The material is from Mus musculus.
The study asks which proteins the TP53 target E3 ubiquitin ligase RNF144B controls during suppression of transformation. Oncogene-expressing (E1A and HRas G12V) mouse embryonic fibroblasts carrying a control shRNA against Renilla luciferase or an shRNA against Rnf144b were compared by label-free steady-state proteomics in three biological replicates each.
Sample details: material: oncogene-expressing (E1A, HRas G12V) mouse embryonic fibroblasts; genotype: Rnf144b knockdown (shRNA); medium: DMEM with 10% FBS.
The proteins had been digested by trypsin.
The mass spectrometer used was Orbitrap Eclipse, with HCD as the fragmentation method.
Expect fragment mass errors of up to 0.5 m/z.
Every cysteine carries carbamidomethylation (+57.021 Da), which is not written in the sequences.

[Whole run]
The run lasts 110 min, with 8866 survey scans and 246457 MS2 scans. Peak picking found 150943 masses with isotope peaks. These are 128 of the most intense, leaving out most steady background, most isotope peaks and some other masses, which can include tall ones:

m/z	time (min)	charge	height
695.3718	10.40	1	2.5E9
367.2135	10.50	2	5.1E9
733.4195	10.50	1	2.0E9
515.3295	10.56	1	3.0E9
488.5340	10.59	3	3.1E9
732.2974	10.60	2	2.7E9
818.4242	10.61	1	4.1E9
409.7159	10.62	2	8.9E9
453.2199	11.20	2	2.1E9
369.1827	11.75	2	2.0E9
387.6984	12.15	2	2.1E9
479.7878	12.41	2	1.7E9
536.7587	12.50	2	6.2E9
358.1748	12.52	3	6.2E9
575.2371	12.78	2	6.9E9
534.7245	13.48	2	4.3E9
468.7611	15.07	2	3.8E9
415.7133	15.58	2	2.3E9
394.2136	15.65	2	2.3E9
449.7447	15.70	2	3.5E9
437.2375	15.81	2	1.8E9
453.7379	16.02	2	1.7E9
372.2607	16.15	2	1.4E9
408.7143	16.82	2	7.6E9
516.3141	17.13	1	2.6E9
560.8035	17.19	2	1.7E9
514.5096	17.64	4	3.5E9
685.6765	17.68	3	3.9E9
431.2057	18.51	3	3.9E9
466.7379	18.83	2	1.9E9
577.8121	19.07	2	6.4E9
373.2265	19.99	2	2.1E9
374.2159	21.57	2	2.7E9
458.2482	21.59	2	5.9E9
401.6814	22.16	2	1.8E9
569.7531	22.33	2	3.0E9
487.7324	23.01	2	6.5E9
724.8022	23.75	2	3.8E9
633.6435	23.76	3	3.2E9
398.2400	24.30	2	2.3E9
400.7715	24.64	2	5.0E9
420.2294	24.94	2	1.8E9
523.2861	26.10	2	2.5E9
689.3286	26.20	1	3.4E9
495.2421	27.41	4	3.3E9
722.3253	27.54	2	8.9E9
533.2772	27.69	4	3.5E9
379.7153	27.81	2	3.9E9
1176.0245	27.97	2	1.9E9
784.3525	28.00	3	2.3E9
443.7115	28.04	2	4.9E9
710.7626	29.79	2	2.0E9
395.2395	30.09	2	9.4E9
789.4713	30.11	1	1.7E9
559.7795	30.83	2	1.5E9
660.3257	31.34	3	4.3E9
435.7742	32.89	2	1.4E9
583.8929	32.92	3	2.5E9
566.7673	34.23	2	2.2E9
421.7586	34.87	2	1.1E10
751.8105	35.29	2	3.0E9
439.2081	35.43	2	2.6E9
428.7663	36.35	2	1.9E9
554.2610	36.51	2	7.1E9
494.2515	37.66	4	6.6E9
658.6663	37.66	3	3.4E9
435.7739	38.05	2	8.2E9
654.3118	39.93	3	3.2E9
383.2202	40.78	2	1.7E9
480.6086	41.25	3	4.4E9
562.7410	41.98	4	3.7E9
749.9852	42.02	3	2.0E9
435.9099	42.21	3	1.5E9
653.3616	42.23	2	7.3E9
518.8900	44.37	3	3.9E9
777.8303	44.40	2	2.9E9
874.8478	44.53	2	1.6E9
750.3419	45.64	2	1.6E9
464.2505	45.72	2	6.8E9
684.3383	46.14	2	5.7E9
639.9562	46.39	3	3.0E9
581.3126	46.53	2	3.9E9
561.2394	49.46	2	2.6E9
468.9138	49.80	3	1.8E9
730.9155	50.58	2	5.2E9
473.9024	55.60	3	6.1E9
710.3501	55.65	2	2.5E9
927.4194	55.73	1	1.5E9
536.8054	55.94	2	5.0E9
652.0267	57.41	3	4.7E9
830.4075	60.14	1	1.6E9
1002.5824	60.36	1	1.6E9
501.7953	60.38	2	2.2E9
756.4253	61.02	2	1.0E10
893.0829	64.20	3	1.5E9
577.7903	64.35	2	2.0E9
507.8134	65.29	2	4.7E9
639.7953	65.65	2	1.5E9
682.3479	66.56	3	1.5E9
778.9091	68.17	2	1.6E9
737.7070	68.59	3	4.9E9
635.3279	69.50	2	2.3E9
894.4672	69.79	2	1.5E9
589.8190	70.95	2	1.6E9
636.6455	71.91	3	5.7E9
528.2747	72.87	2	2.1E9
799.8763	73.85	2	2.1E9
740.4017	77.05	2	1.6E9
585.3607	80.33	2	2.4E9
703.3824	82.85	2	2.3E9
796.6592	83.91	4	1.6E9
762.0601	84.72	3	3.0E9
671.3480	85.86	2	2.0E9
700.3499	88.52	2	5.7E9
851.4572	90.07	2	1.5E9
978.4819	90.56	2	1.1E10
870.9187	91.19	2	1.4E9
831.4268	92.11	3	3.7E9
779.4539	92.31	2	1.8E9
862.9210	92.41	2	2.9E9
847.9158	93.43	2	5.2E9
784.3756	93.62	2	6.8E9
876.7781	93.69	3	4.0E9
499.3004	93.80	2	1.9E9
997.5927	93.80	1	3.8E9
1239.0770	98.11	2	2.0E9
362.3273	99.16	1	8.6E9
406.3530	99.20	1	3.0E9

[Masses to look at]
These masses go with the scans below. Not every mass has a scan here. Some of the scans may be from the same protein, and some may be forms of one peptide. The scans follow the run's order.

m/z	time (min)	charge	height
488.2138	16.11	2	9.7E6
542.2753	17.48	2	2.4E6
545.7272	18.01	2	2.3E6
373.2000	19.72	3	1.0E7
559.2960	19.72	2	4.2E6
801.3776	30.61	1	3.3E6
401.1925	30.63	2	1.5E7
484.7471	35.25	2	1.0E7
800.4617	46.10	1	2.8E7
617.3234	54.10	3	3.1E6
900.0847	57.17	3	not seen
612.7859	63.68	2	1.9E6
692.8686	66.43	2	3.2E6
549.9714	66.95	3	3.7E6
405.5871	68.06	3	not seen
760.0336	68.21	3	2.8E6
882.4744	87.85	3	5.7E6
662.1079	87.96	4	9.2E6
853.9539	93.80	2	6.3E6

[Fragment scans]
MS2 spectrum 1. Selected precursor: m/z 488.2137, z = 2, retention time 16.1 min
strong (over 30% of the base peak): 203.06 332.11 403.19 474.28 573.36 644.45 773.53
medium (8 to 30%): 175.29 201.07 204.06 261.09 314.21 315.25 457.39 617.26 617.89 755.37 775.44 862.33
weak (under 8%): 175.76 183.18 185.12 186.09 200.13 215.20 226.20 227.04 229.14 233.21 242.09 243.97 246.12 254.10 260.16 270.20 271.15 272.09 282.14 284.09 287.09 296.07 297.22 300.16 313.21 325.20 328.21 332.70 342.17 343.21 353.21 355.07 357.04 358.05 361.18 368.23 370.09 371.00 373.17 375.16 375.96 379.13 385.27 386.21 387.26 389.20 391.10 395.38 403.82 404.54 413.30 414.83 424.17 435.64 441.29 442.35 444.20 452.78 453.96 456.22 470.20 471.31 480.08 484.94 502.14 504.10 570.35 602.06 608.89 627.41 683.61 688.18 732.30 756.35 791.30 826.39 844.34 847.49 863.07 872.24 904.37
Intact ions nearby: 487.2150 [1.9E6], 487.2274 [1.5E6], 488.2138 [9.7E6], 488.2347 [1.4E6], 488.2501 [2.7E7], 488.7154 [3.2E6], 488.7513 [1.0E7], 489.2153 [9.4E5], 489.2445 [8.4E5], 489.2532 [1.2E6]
Assignment: LSSDVCSAH
Certainty: high
From: Cation-independent mannose-6-phosphate receptor (Igf2r, Q07113)
Assigned peaks: b2-H2O (183.18), b2 (201.07), y2 (227.04), a3 (260.16), b3-H2O (270.20), y3 (314.21), b4-H2O (385.27), b4 (403.19), y4-H2O (456.22), y4 (474.28), b5 (502.14), y5 (573.36), y7 (775.44), y8 (862.33)

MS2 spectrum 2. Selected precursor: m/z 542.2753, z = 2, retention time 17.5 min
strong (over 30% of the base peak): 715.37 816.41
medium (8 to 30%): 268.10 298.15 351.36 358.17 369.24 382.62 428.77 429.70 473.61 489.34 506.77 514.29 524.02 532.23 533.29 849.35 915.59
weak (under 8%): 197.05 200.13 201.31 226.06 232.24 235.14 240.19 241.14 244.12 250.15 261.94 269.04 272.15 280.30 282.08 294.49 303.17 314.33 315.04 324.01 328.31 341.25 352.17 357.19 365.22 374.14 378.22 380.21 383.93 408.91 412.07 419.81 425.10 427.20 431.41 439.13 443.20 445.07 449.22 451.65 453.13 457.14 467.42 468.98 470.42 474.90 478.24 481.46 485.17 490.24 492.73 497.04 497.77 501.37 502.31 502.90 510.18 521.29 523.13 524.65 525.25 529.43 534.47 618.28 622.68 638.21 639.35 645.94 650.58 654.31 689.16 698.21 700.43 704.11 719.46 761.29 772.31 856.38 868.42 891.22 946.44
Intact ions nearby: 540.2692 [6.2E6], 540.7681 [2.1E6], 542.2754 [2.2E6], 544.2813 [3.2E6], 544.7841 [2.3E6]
Assignment: APVTPEGAEGR
Certainty: high
From: Folliculin (Flcn, Q8QZS3)
Assigned peaks: y2 (232.24), a3 (240.19), b3-H2O (250.15), b3 (268.10), a4 (341.25), b4-H2O (351.36), b4-H2O isotope (352.17), y7++ (358.17), b4 (369.24), y5 (489.34), y5 isotope (490.24), y10++ (506.77), precursor-H2O++ (533.29), y6 (618.28), y7 (715.37), y8 (816.41), y9 (915.59)

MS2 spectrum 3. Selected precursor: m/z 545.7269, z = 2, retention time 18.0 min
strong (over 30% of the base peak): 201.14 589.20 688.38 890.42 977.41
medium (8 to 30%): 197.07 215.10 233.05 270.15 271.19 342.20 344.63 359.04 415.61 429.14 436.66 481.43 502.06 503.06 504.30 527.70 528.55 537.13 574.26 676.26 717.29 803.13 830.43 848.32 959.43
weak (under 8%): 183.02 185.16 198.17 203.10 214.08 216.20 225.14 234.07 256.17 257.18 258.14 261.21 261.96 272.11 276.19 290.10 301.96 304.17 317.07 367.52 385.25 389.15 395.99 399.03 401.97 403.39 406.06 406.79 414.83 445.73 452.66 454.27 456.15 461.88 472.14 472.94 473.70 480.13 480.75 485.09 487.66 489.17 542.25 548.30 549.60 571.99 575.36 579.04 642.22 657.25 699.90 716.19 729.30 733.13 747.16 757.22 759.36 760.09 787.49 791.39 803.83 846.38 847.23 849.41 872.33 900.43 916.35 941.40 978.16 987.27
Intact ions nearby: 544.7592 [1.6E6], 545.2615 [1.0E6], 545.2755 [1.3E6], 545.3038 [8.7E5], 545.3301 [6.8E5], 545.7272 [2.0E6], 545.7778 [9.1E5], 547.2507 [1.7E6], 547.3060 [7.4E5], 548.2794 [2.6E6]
Against scan 1, this peptide measures about 115.03 Da heavier. The peaks in common include scan 1's b2 and b5. Moved by the same mass: scan 1's y2 to 342.20 (y3 here), y3 to 429.14 (y4 here), y4 to 589.20 (y5 here), y5 to 688.38 (y6 here), y7 to 890.42 (y8 here).
Assignment: LSSDVCSAHD
Certainty: high
From: Cation-independent mannose-6-phosphate receptor (Igf2r, Q07113)
Assigned peaks: b2 (201.14), b3-H2O (270.15), y2 (271.19), y3 (342.20), y6++ (344.63), b4-H2O (385.25), y4 (429.14), b5 (502.06), y5 (589.20), y6 (688.38), y7 (803.13), y8-H2O (872.33), y8 (890.42), y9-H2O (959.43), y9 (977.41)

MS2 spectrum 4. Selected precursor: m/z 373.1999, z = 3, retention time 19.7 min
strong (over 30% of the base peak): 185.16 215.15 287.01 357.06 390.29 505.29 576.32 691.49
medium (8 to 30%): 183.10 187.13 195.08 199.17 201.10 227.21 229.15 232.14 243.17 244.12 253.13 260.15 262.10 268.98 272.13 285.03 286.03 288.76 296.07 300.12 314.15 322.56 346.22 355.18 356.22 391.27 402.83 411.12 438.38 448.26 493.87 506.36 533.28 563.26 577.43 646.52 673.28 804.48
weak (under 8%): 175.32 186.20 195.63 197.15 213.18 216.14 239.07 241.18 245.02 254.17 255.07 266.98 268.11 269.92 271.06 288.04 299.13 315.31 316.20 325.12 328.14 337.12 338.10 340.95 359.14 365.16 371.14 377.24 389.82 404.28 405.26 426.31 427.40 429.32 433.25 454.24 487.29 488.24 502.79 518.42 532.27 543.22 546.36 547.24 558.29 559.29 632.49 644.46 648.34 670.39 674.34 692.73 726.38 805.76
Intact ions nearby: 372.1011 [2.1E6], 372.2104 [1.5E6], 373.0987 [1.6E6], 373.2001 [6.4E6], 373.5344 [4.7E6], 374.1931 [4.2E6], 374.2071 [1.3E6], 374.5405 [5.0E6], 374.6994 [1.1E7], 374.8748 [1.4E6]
Assignment: LEALDAN[Deamidated]SRK
Certainty: high
From: Clathrin light chain A (Clta, O08585)
Assigned peaks: a2 (215.15), b2 (243.17), y4++ (253.13), b5++ (272.13), y5++ (288.76), b3 (314.15), y6++ (346.22), y3 (390.29), y3 isotope (391.27), y7++ (402.83), y8++ (438.38), y4-H2O (487.29), y9++ (502.79), y4 (505.29), y4 isotope (506.36), y5 (576.32), y5 isotope (577.43), y6 (691.49), y7 (804.48)

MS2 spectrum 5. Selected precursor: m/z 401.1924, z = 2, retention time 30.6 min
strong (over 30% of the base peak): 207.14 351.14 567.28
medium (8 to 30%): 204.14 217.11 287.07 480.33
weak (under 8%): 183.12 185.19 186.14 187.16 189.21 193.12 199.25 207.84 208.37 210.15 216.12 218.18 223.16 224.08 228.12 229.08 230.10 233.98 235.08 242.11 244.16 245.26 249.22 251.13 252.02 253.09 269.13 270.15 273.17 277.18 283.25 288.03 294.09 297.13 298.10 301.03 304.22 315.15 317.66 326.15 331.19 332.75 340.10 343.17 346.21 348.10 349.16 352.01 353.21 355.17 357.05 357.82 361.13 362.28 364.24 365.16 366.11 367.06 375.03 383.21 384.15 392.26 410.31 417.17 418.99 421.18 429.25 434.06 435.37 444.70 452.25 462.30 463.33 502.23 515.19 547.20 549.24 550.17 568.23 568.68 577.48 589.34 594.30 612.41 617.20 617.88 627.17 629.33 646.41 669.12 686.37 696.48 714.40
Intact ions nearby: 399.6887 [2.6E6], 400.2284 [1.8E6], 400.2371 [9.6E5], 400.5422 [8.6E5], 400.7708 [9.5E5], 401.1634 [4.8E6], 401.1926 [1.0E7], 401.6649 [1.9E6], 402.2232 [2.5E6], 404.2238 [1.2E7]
Assignment: SFSEFGK
Certainty: fairly high
From: Heterogeneous nuclear ribonucleoprotein Q (Hnrnpr, Q8VHM5)
Assigned peaks: y2-H2O (186.14), y2 (204.14), a2 (207.14), b2-H2O (217.11), b2 (235.08), b3-H2O (304.22), y3 (351.14), y3 isotope (352.01), y4-H2O (462.30), y4-H2O isotope (463.33), y4 (480.33), y5-H2O (549.24), y5-H2O isotope (550.17), y5 (567.28), y5 isotope (568.23), y6 (714.40)

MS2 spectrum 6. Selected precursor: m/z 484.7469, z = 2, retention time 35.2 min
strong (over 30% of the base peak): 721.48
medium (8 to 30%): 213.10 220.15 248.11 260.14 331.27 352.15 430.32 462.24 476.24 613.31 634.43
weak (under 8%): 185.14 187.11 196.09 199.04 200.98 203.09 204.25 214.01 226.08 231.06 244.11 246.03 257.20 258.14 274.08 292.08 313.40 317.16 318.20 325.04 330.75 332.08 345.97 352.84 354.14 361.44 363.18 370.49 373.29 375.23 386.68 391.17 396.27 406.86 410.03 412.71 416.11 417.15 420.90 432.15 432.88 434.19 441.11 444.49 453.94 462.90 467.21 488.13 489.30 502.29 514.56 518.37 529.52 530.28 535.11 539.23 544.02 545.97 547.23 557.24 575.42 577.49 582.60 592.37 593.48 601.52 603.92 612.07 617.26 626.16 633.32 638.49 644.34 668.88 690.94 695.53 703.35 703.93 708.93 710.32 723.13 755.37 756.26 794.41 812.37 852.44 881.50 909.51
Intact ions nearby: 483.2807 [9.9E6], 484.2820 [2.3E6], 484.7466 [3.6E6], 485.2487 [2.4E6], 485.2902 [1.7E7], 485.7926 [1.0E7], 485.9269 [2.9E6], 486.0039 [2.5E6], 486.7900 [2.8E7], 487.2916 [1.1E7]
Assignment: SCSGFVAIK
Certainty: high
From: SH3 domain-binding glutamic acid-rich-like protein 2 (Sh3bgrl2, Q8BG73)
Assigned peaks: a2 (220.15), b2 (248.11), y2 (260.14), b3-H2O (317.16), y3 (331.27), y7-H2O++ (352.15), y4 (430.32), y5 (577.49), y6 (634.43), y7 (721.48), a8 (794.41), y8 (881.50)

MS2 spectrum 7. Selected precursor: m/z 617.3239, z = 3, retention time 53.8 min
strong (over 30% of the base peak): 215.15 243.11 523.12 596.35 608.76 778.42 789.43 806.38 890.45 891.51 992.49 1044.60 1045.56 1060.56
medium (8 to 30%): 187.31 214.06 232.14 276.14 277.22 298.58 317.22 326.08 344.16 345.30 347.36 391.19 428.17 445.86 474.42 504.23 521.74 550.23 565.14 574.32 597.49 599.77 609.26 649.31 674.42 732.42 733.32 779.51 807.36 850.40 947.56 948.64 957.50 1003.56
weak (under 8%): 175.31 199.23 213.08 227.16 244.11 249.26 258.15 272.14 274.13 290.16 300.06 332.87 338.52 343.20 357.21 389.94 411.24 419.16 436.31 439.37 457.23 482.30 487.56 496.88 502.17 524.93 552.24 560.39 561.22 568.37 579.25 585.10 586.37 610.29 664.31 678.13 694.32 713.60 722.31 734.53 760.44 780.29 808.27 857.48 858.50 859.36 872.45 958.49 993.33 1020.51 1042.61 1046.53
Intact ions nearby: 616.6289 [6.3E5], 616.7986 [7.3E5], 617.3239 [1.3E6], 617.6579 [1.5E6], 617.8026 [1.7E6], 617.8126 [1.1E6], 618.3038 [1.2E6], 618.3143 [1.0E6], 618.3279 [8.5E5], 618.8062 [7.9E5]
Assignment: KPAQGNPLPPQIFN[Deamidated]GDR
Certainty: high
From: SH3 domain-binding glutamic acid-rich-like protein 2 (Sh3bgrl2, Q8BG73)
Assigned peaks: y2-H2O (272.14), y2 (290.16), y3 or b7++ (347.36), y8++ (474.42), b5 (482.30), y9++ (523.12), b11++ (565.14), b6 (596.35), b6 isotope (597.49), y5 (609.26), y5 isotope (610.29), y13++ (713.60), y6 (722.31), b8 (806.38), b8 isotope (807.36), y7 (850.40), y8 (947.56), y9 (1044.60)

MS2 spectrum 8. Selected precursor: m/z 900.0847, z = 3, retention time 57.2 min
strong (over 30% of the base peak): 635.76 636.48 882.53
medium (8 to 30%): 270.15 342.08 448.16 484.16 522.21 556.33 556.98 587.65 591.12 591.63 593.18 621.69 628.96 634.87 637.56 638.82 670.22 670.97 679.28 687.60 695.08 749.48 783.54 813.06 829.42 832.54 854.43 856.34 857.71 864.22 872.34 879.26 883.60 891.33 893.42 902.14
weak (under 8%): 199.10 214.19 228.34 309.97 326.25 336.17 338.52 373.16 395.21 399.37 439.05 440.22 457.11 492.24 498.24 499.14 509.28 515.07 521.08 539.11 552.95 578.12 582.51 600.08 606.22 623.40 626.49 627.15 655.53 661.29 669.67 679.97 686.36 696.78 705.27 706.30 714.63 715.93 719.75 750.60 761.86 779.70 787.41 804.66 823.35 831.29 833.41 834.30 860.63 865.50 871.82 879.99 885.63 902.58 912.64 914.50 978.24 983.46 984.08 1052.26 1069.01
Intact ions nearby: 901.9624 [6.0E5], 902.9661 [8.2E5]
Assignment: AGDGRPCPTAESASAPPEDPNVN[Deamidated]FLK
Certainty: very low
Not ruled out: AGDGRPCPTAESASAPPEDPN[Deamidated]VNFLK [very low]
Localization is not certain.
From: Sequestosome-1 (Sqstm1, Q64337), if the peptide is right
Assigned peaks (top candidate): y4 (522.21), b11++ (556.98), y10++ (587.65), b13++ (635.76), b14++ (679.28), y7 (832.54), y7 isotope (833.41), y24+++ (857.71), b10 (983.46)

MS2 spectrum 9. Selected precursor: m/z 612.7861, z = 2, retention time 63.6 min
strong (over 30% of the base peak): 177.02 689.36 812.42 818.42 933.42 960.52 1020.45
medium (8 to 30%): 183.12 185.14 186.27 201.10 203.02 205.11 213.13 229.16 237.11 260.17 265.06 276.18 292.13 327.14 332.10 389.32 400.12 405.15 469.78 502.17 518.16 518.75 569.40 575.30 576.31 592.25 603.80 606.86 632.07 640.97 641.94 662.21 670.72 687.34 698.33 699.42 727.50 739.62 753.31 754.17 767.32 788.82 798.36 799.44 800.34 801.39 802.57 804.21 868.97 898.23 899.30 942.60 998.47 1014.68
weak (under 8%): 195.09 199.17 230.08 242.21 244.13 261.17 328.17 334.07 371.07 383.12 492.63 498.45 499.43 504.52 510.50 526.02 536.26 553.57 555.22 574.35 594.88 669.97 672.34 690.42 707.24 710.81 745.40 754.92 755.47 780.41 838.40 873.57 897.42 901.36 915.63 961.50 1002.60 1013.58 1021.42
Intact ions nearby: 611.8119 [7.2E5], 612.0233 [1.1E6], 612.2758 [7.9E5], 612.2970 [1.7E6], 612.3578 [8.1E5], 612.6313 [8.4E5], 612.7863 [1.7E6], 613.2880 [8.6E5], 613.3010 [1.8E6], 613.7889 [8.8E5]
Assignment: GFSDEGGWLTR
Certainty: high
From: Sequestosome-1 (Sqstm1, Q64337)
Assigned peaks: a2 (177.02), b2 (205.11), y2 (276.18), b3 (292.13), y3 (389.32), b5-H2O (518.16), b5 (536.26), y4 (575.30), precursor-H2O++ (603.80), y6-NH3 (672.34), y6 (689.36), y6 isotope (690.42), y7 (818.42), y8 (933.42), y9 (1020.45), y9 isotope (1021.42)

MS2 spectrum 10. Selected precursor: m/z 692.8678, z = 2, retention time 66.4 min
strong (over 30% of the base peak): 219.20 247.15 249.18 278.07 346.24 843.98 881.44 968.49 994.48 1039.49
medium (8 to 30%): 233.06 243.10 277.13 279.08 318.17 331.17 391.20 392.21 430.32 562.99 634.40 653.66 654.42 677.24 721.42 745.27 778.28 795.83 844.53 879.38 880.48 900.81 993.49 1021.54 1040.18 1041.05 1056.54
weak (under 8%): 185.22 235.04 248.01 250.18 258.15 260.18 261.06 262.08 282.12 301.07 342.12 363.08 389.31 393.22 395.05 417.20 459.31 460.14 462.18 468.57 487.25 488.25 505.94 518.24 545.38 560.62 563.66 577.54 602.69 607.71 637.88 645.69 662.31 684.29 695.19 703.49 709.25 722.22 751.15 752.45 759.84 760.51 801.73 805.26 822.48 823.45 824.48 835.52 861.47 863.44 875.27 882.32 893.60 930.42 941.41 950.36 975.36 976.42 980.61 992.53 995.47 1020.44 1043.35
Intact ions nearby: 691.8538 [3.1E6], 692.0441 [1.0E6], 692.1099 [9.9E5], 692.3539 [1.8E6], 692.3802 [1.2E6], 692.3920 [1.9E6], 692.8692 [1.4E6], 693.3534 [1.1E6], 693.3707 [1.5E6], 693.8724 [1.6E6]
Relative to scan 6, this peptide measures about 416.24 Da heavier. Shared peaks include scan 6's y2, y3, y4, y6, y7 and y8.
Assignment: VFVASCSGFVAIK
Certainty: high
From: SH3 domain-binding glutamic acid-rich-like protein 2 (Sh3bgrl2, Q8BG73)
Assigned peaks: a2 (219.20), y2-NH3 (243.10), b2 (247.15), y2 (260.18), a3 or y6++ (318.17), y3 (331.17), b3 (346.24), a4 (389.31), b4 (417.20), y4 (430.32), y6 (634.40), y7-H2O (703.49), y7 (721.42), y8-H2O (863.44), y8 (881.44), y8 isotope (882.32), y9 (968.49), y10-H2O (1021.54), y10 (1039.49)

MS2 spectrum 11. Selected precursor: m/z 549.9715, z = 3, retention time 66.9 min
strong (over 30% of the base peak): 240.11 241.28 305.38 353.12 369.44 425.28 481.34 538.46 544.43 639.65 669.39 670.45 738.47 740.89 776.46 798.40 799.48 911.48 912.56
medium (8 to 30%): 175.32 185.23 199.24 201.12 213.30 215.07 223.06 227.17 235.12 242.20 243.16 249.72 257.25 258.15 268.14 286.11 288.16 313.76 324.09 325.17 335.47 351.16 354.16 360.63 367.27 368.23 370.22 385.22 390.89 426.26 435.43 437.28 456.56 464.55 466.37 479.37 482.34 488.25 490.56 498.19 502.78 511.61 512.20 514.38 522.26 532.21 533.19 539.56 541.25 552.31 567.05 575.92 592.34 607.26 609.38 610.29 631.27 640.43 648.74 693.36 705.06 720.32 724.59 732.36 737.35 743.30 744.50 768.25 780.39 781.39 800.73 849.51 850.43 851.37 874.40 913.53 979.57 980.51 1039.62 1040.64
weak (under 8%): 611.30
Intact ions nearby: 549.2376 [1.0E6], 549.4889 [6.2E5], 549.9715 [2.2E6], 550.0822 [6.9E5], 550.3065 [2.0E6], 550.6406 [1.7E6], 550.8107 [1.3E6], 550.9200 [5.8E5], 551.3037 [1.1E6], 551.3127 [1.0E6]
Assignment: PAALQQQLEMIHLR
Certainty: high
From: COMM domain-containing protein 10 (Commd10, Q8JZY2)
Assigned peaks: b3 (240.11), y2 (288.16), b4 (353.12), b7++ (369.44), y3 (425.28), b5 or b9-H2O++ (481.34), y4 (538.46), y4 isotope (539.56), b6-NH3 (592.34), b6 (609.38), b6 isotope (610.29), y5 (669.39), y5 isotope (670.45), y11++ (705.06), b7 or b13++ (737.35), y12++ (740.89), y6-H2O (780.39), y6-NH3 (781.39), y6 (798.40), b8 (850.43), y7 (911.48), b9 (979.57), y8 (1039.62), y8 isotope (1040.64)

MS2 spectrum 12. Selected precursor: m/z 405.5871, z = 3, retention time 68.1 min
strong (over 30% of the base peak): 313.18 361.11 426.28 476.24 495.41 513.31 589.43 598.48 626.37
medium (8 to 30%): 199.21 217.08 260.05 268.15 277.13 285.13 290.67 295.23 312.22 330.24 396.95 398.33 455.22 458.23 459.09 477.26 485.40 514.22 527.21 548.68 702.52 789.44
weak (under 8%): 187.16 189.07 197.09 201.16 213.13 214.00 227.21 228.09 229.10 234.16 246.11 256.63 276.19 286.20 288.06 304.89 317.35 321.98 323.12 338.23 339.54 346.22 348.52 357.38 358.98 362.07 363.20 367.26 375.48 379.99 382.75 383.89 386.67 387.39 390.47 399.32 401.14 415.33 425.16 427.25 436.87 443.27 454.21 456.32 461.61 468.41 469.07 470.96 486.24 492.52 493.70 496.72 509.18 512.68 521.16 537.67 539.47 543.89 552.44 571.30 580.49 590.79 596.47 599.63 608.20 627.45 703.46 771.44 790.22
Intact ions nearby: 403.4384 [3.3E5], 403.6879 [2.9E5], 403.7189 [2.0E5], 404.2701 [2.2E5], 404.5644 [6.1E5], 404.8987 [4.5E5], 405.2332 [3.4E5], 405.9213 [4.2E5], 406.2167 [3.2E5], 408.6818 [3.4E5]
Assignment: RGVLSLIDTLK
Certainty: high
From: Amyloid beta precursor protein binding family B member 2 (Apbb2, Q9DBR4)
Assigned peaks: y2 (260.05), a3 (285.13), y5++ or b3-H2O (295.23), b3 (313.18), y3 (361.11), y3 isotope (362.07), b4 (426.28), b4 isotope (427.25), y4-H2O (458.23), y4 (476.24), y4 isotope (477.26), b5 (513.31), b5 isotope (514.22), y5 (589.43), b6 (626.37), b6 isotope (627.45), y6 (702.52), y6 isotope (703.46), y7 (789.44)

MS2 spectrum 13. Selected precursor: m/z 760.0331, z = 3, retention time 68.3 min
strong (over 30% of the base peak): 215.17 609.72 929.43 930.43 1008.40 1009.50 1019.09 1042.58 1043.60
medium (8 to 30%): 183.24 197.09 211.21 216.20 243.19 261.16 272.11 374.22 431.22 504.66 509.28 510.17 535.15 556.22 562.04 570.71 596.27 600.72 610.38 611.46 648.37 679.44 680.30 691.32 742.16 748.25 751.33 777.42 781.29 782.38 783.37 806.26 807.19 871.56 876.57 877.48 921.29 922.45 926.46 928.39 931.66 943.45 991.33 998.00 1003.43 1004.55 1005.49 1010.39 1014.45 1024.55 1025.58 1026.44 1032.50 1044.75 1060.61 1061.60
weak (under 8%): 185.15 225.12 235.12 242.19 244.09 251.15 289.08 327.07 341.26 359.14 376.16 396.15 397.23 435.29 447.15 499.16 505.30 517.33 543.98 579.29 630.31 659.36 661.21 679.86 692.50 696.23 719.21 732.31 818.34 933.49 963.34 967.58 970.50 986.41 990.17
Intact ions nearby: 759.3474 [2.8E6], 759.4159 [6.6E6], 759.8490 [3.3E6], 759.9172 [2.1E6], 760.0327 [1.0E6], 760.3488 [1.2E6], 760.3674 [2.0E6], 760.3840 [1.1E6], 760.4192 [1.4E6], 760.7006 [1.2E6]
Assignment: EIGNLLHPSVPISN[Deamidated]DEDADNK
Certainty: high
From: Serine--tRNA ligase, cytoplasmic (Sars1, P26638)
Assigned peaks: a2 (215.17), b2-H2O (225.12), b2 (243.19), y2 (261.16), y3-NH3 (359.14), y3 (376.16), b4-H2O (396.15), b4-NH3 (397.23), y4 (447.15), y9++ (504.66), b5-H2O (509.28), b11++ (579.29), y11++ (609.72), y12++ (659.36), b13++ or y19+++ (679.44), y6 (691.32), y6 isotope (692.50), y14++ (751.33), b7 (777.42), y7 (806.26), y7 isotope (807.19), y16++ (876.57), y8 (921.29), y8 isotope (922.45), y18++ (990.17), y9-NH3 (991.33), y9 (1008.40), b10-H2O (1042.58), b10 (1060.61), b10 isotope (1061.60)

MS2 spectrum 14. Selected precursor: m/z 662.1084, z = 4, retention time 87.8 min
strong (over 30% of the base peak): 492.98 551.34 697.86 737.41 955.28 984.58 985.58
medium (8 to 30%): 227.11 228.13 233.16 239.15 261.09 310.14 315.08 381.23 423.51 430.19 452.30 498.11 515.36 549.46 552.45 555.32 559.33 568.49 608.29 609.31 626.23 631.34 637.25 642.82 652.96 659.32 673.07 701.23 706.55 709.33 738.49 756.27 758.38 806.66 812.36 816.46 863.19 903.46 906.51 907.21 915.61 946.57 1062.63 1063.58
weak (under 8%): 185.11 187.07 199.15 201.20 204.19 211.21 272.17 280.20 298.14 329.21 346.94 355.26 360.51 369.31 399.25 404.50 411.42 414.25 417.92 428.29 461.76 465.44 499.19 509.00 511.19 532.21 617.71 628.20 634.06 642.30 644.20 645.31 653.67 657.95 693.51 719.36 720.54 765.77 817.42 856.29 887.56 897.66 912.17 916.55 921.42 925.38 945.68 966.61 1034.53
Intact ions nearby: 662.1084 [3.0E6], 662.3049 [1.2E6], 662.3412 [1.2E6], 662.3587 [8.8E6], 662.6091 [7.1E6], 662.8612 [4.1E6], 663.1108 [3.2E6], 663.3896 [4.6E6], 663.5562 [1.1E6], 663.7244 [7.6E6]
Assignment: THALQWPSLTVQWLPEVTKPEGK
Certainty: high
From: Histone-binding protein RBBP7 (Rbbp7, Q60973)
Assigned peaks: y2 (204.19), a2 (211.21), b2 (239.15), b3 (310.14), y4 (430.19), y9++ (492.98), y10++ (549.46), b5 (551.34), b5 isotope (552.45), b10++ (568.49), y6 (659.32), b12-H2O++ (673.07), y12-H2O++ or y12-NH3++ (697.86), y12++ (706.55), b6-H2O (719.36), b6 (737.41), b6 isotope (738.49), y13++ (756.27), y7 (758.38), y14++ (806.66), b7-H2O (816.46), y15++ (863.19), y8 (887.56), b8-H2O (903.46), y16++ (906.51), b8 (921.42), y17++ (955.28), y9-H2O (966.61), y9 (984.58), y9 isotope (985.58), b9 (1034.53)

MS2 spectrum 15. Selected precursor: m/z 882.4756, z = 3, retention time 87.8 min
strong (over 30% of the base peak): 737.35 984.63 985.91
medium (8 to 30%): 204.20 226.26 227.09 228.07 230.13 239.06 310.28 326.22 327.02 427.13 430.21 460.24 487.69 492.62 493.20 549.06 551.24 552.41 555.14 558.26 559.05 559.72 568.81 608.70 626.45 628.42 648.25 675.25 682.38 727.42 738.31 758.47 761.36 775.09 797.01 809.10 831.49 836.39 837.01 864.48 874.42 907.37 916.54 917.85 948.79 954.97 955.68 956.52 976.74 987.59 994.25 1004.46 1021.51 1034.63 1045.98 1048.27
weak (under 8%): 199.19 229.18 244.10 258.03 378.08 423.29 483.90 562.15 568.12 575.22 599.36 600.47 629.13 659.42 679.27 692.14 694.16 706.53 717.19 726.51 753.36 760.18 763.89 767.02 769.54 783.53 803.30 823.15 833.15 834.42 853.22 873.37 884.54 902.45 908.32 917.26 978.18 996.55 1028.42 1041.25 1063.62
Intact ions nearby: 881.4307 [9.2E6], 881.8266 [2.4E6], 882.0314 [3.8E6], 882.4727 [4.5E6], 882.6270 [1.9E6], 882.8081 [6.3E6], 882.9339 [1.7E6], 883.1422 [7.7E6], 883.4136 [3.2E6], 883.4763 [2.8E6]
The same neutral mass as scan 14, in a different charge state and at about the same time. Recurring here: that scan's b6, y2, y4, y6, y7, y9, y12++ and y17++.
Assignment: THALQWPSLTVQWLPEVTKPEGK
Certainty: high
From: Histone-binding protein RBBP7 (Rbbp7, Q60973)
Assigned peaks: y2 (204.20), b2 (239.06), b4 (423.29), y4 (430.21), b5 (551.24), y5 (558.26), y6 (659.42), y12++ (706.53), b6 (737.35), b6 isotope (738.31), y7 (758.47), b13++ (775.09), b14++ (831.49), b7 (834.42), y17++ (954.97), y9 (984.63), b17++ (994.25), y18++ (1048.27)

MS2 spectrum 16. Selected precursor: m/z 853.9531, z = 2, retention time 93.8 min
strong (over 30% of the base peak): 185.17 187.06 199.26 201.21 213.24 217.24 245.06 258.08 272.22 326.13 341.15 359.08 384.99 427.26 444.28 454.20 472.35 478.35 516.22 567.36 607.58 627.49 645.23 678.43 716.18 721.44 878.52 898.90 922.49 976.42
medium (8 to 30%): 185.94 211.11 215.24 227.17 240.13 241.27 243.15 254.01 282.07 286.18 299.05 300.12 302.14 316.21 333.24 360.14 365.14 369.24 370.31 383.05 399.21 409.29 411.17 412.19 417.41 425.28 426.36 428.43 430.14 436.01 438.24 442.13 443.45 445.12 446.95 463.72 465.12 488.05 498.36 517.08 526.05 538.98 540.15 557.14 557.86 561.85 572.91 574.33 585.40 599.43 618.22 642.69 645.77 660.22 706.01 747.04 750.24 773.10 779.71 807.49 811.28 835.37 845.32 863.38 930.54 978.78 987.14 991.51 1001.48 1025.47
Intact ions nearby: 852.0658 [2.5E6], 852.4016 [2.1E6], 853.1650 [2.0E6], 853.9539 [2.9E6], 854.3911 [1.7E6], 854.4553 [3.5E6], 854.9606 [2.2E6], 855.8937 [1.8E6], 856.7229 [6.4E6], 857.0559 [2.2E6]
Assignment: TAEGLLPFAEAEAFLK
Certainty: high
From: MAP7 domain-containing protein 1 (Map7d1, A2AJI0)
Assigned peaks: b3 (302.14), b4-H2O (341.15), b4 (359.08), a5 (444.28), b5-H2O (454.20), b5 (472.35), y4 (478.35), y10++ (561.85), b6-H2O (567.36), b6 (585.40), y6 (678.43), y7 (807.49), y8 (878.52)

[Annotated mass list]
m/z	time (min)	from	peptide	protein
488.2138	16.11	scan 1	LSSDVCSAH	Igf2r
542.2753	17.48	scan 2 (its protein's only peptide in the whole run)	APVTPEGAEGR	Flcn (rests on one peptide)
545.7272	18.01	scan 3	LSSDVCSAHD	Igf2r
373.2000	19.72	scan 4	LEALDAN[Deamidated]SRK	Clta
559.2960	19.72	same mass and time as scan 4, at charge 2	LEALDAN[Deamidated]SRK	Clta
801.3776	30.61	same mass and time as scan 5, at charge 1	SFSEFGK	Hnrnpr
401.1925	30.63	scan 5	SFSEFGK	Hnrnpr
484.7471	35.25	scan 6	SCSGFVAIK	Sh3bgrl2
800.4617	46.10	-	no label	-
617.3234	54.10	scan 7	KPAQGNPLPPQIFN[Deamidated]GDR	Sh3bgrl2
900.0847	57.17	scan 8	AGDGRPCPTAESASAPPEDPNVN[Deamidated]FLK (only a guess)	Sqstm1, if the peptide is right
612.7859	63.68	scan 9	GFSDEGGWLTR	Sqstm1
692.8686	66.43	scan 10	VFVASCSGFVAIK	Sh3bgrl2
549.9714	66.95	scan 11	PAALQQQLEMIHLR	Commd10
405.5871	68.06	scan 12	RGVLSLIDTLK	Apbb2
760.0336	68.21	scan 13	EIGNLLHPSVPISN[Deamidated]DEDADNK	Sars1
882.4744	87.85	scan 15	THALQWPSLTVQWLPEVTKPEGK	Rbbp7
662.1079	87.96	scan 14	THALQWPSLTVQWLPEVTKPEGK	Rbbp7
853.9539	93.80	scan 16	TAEGLLPFAEAEAFLK	Map7d1

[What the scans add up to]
- Scans 1 and 3: 2 peptides of Cation-independent mannose-6-phosphate receptor (Igf2r, Q07113). These scans cover residues 1258-1267 of its 2483 residues.
- Scans 6, 7 and 10: 3 peptides of SH3 domain-binding glutamic acid-rich-like protein 2 (Sh3bgrl2, Q8BG73). These scans cover residues 5-17 and 58-74 of its 107 residues.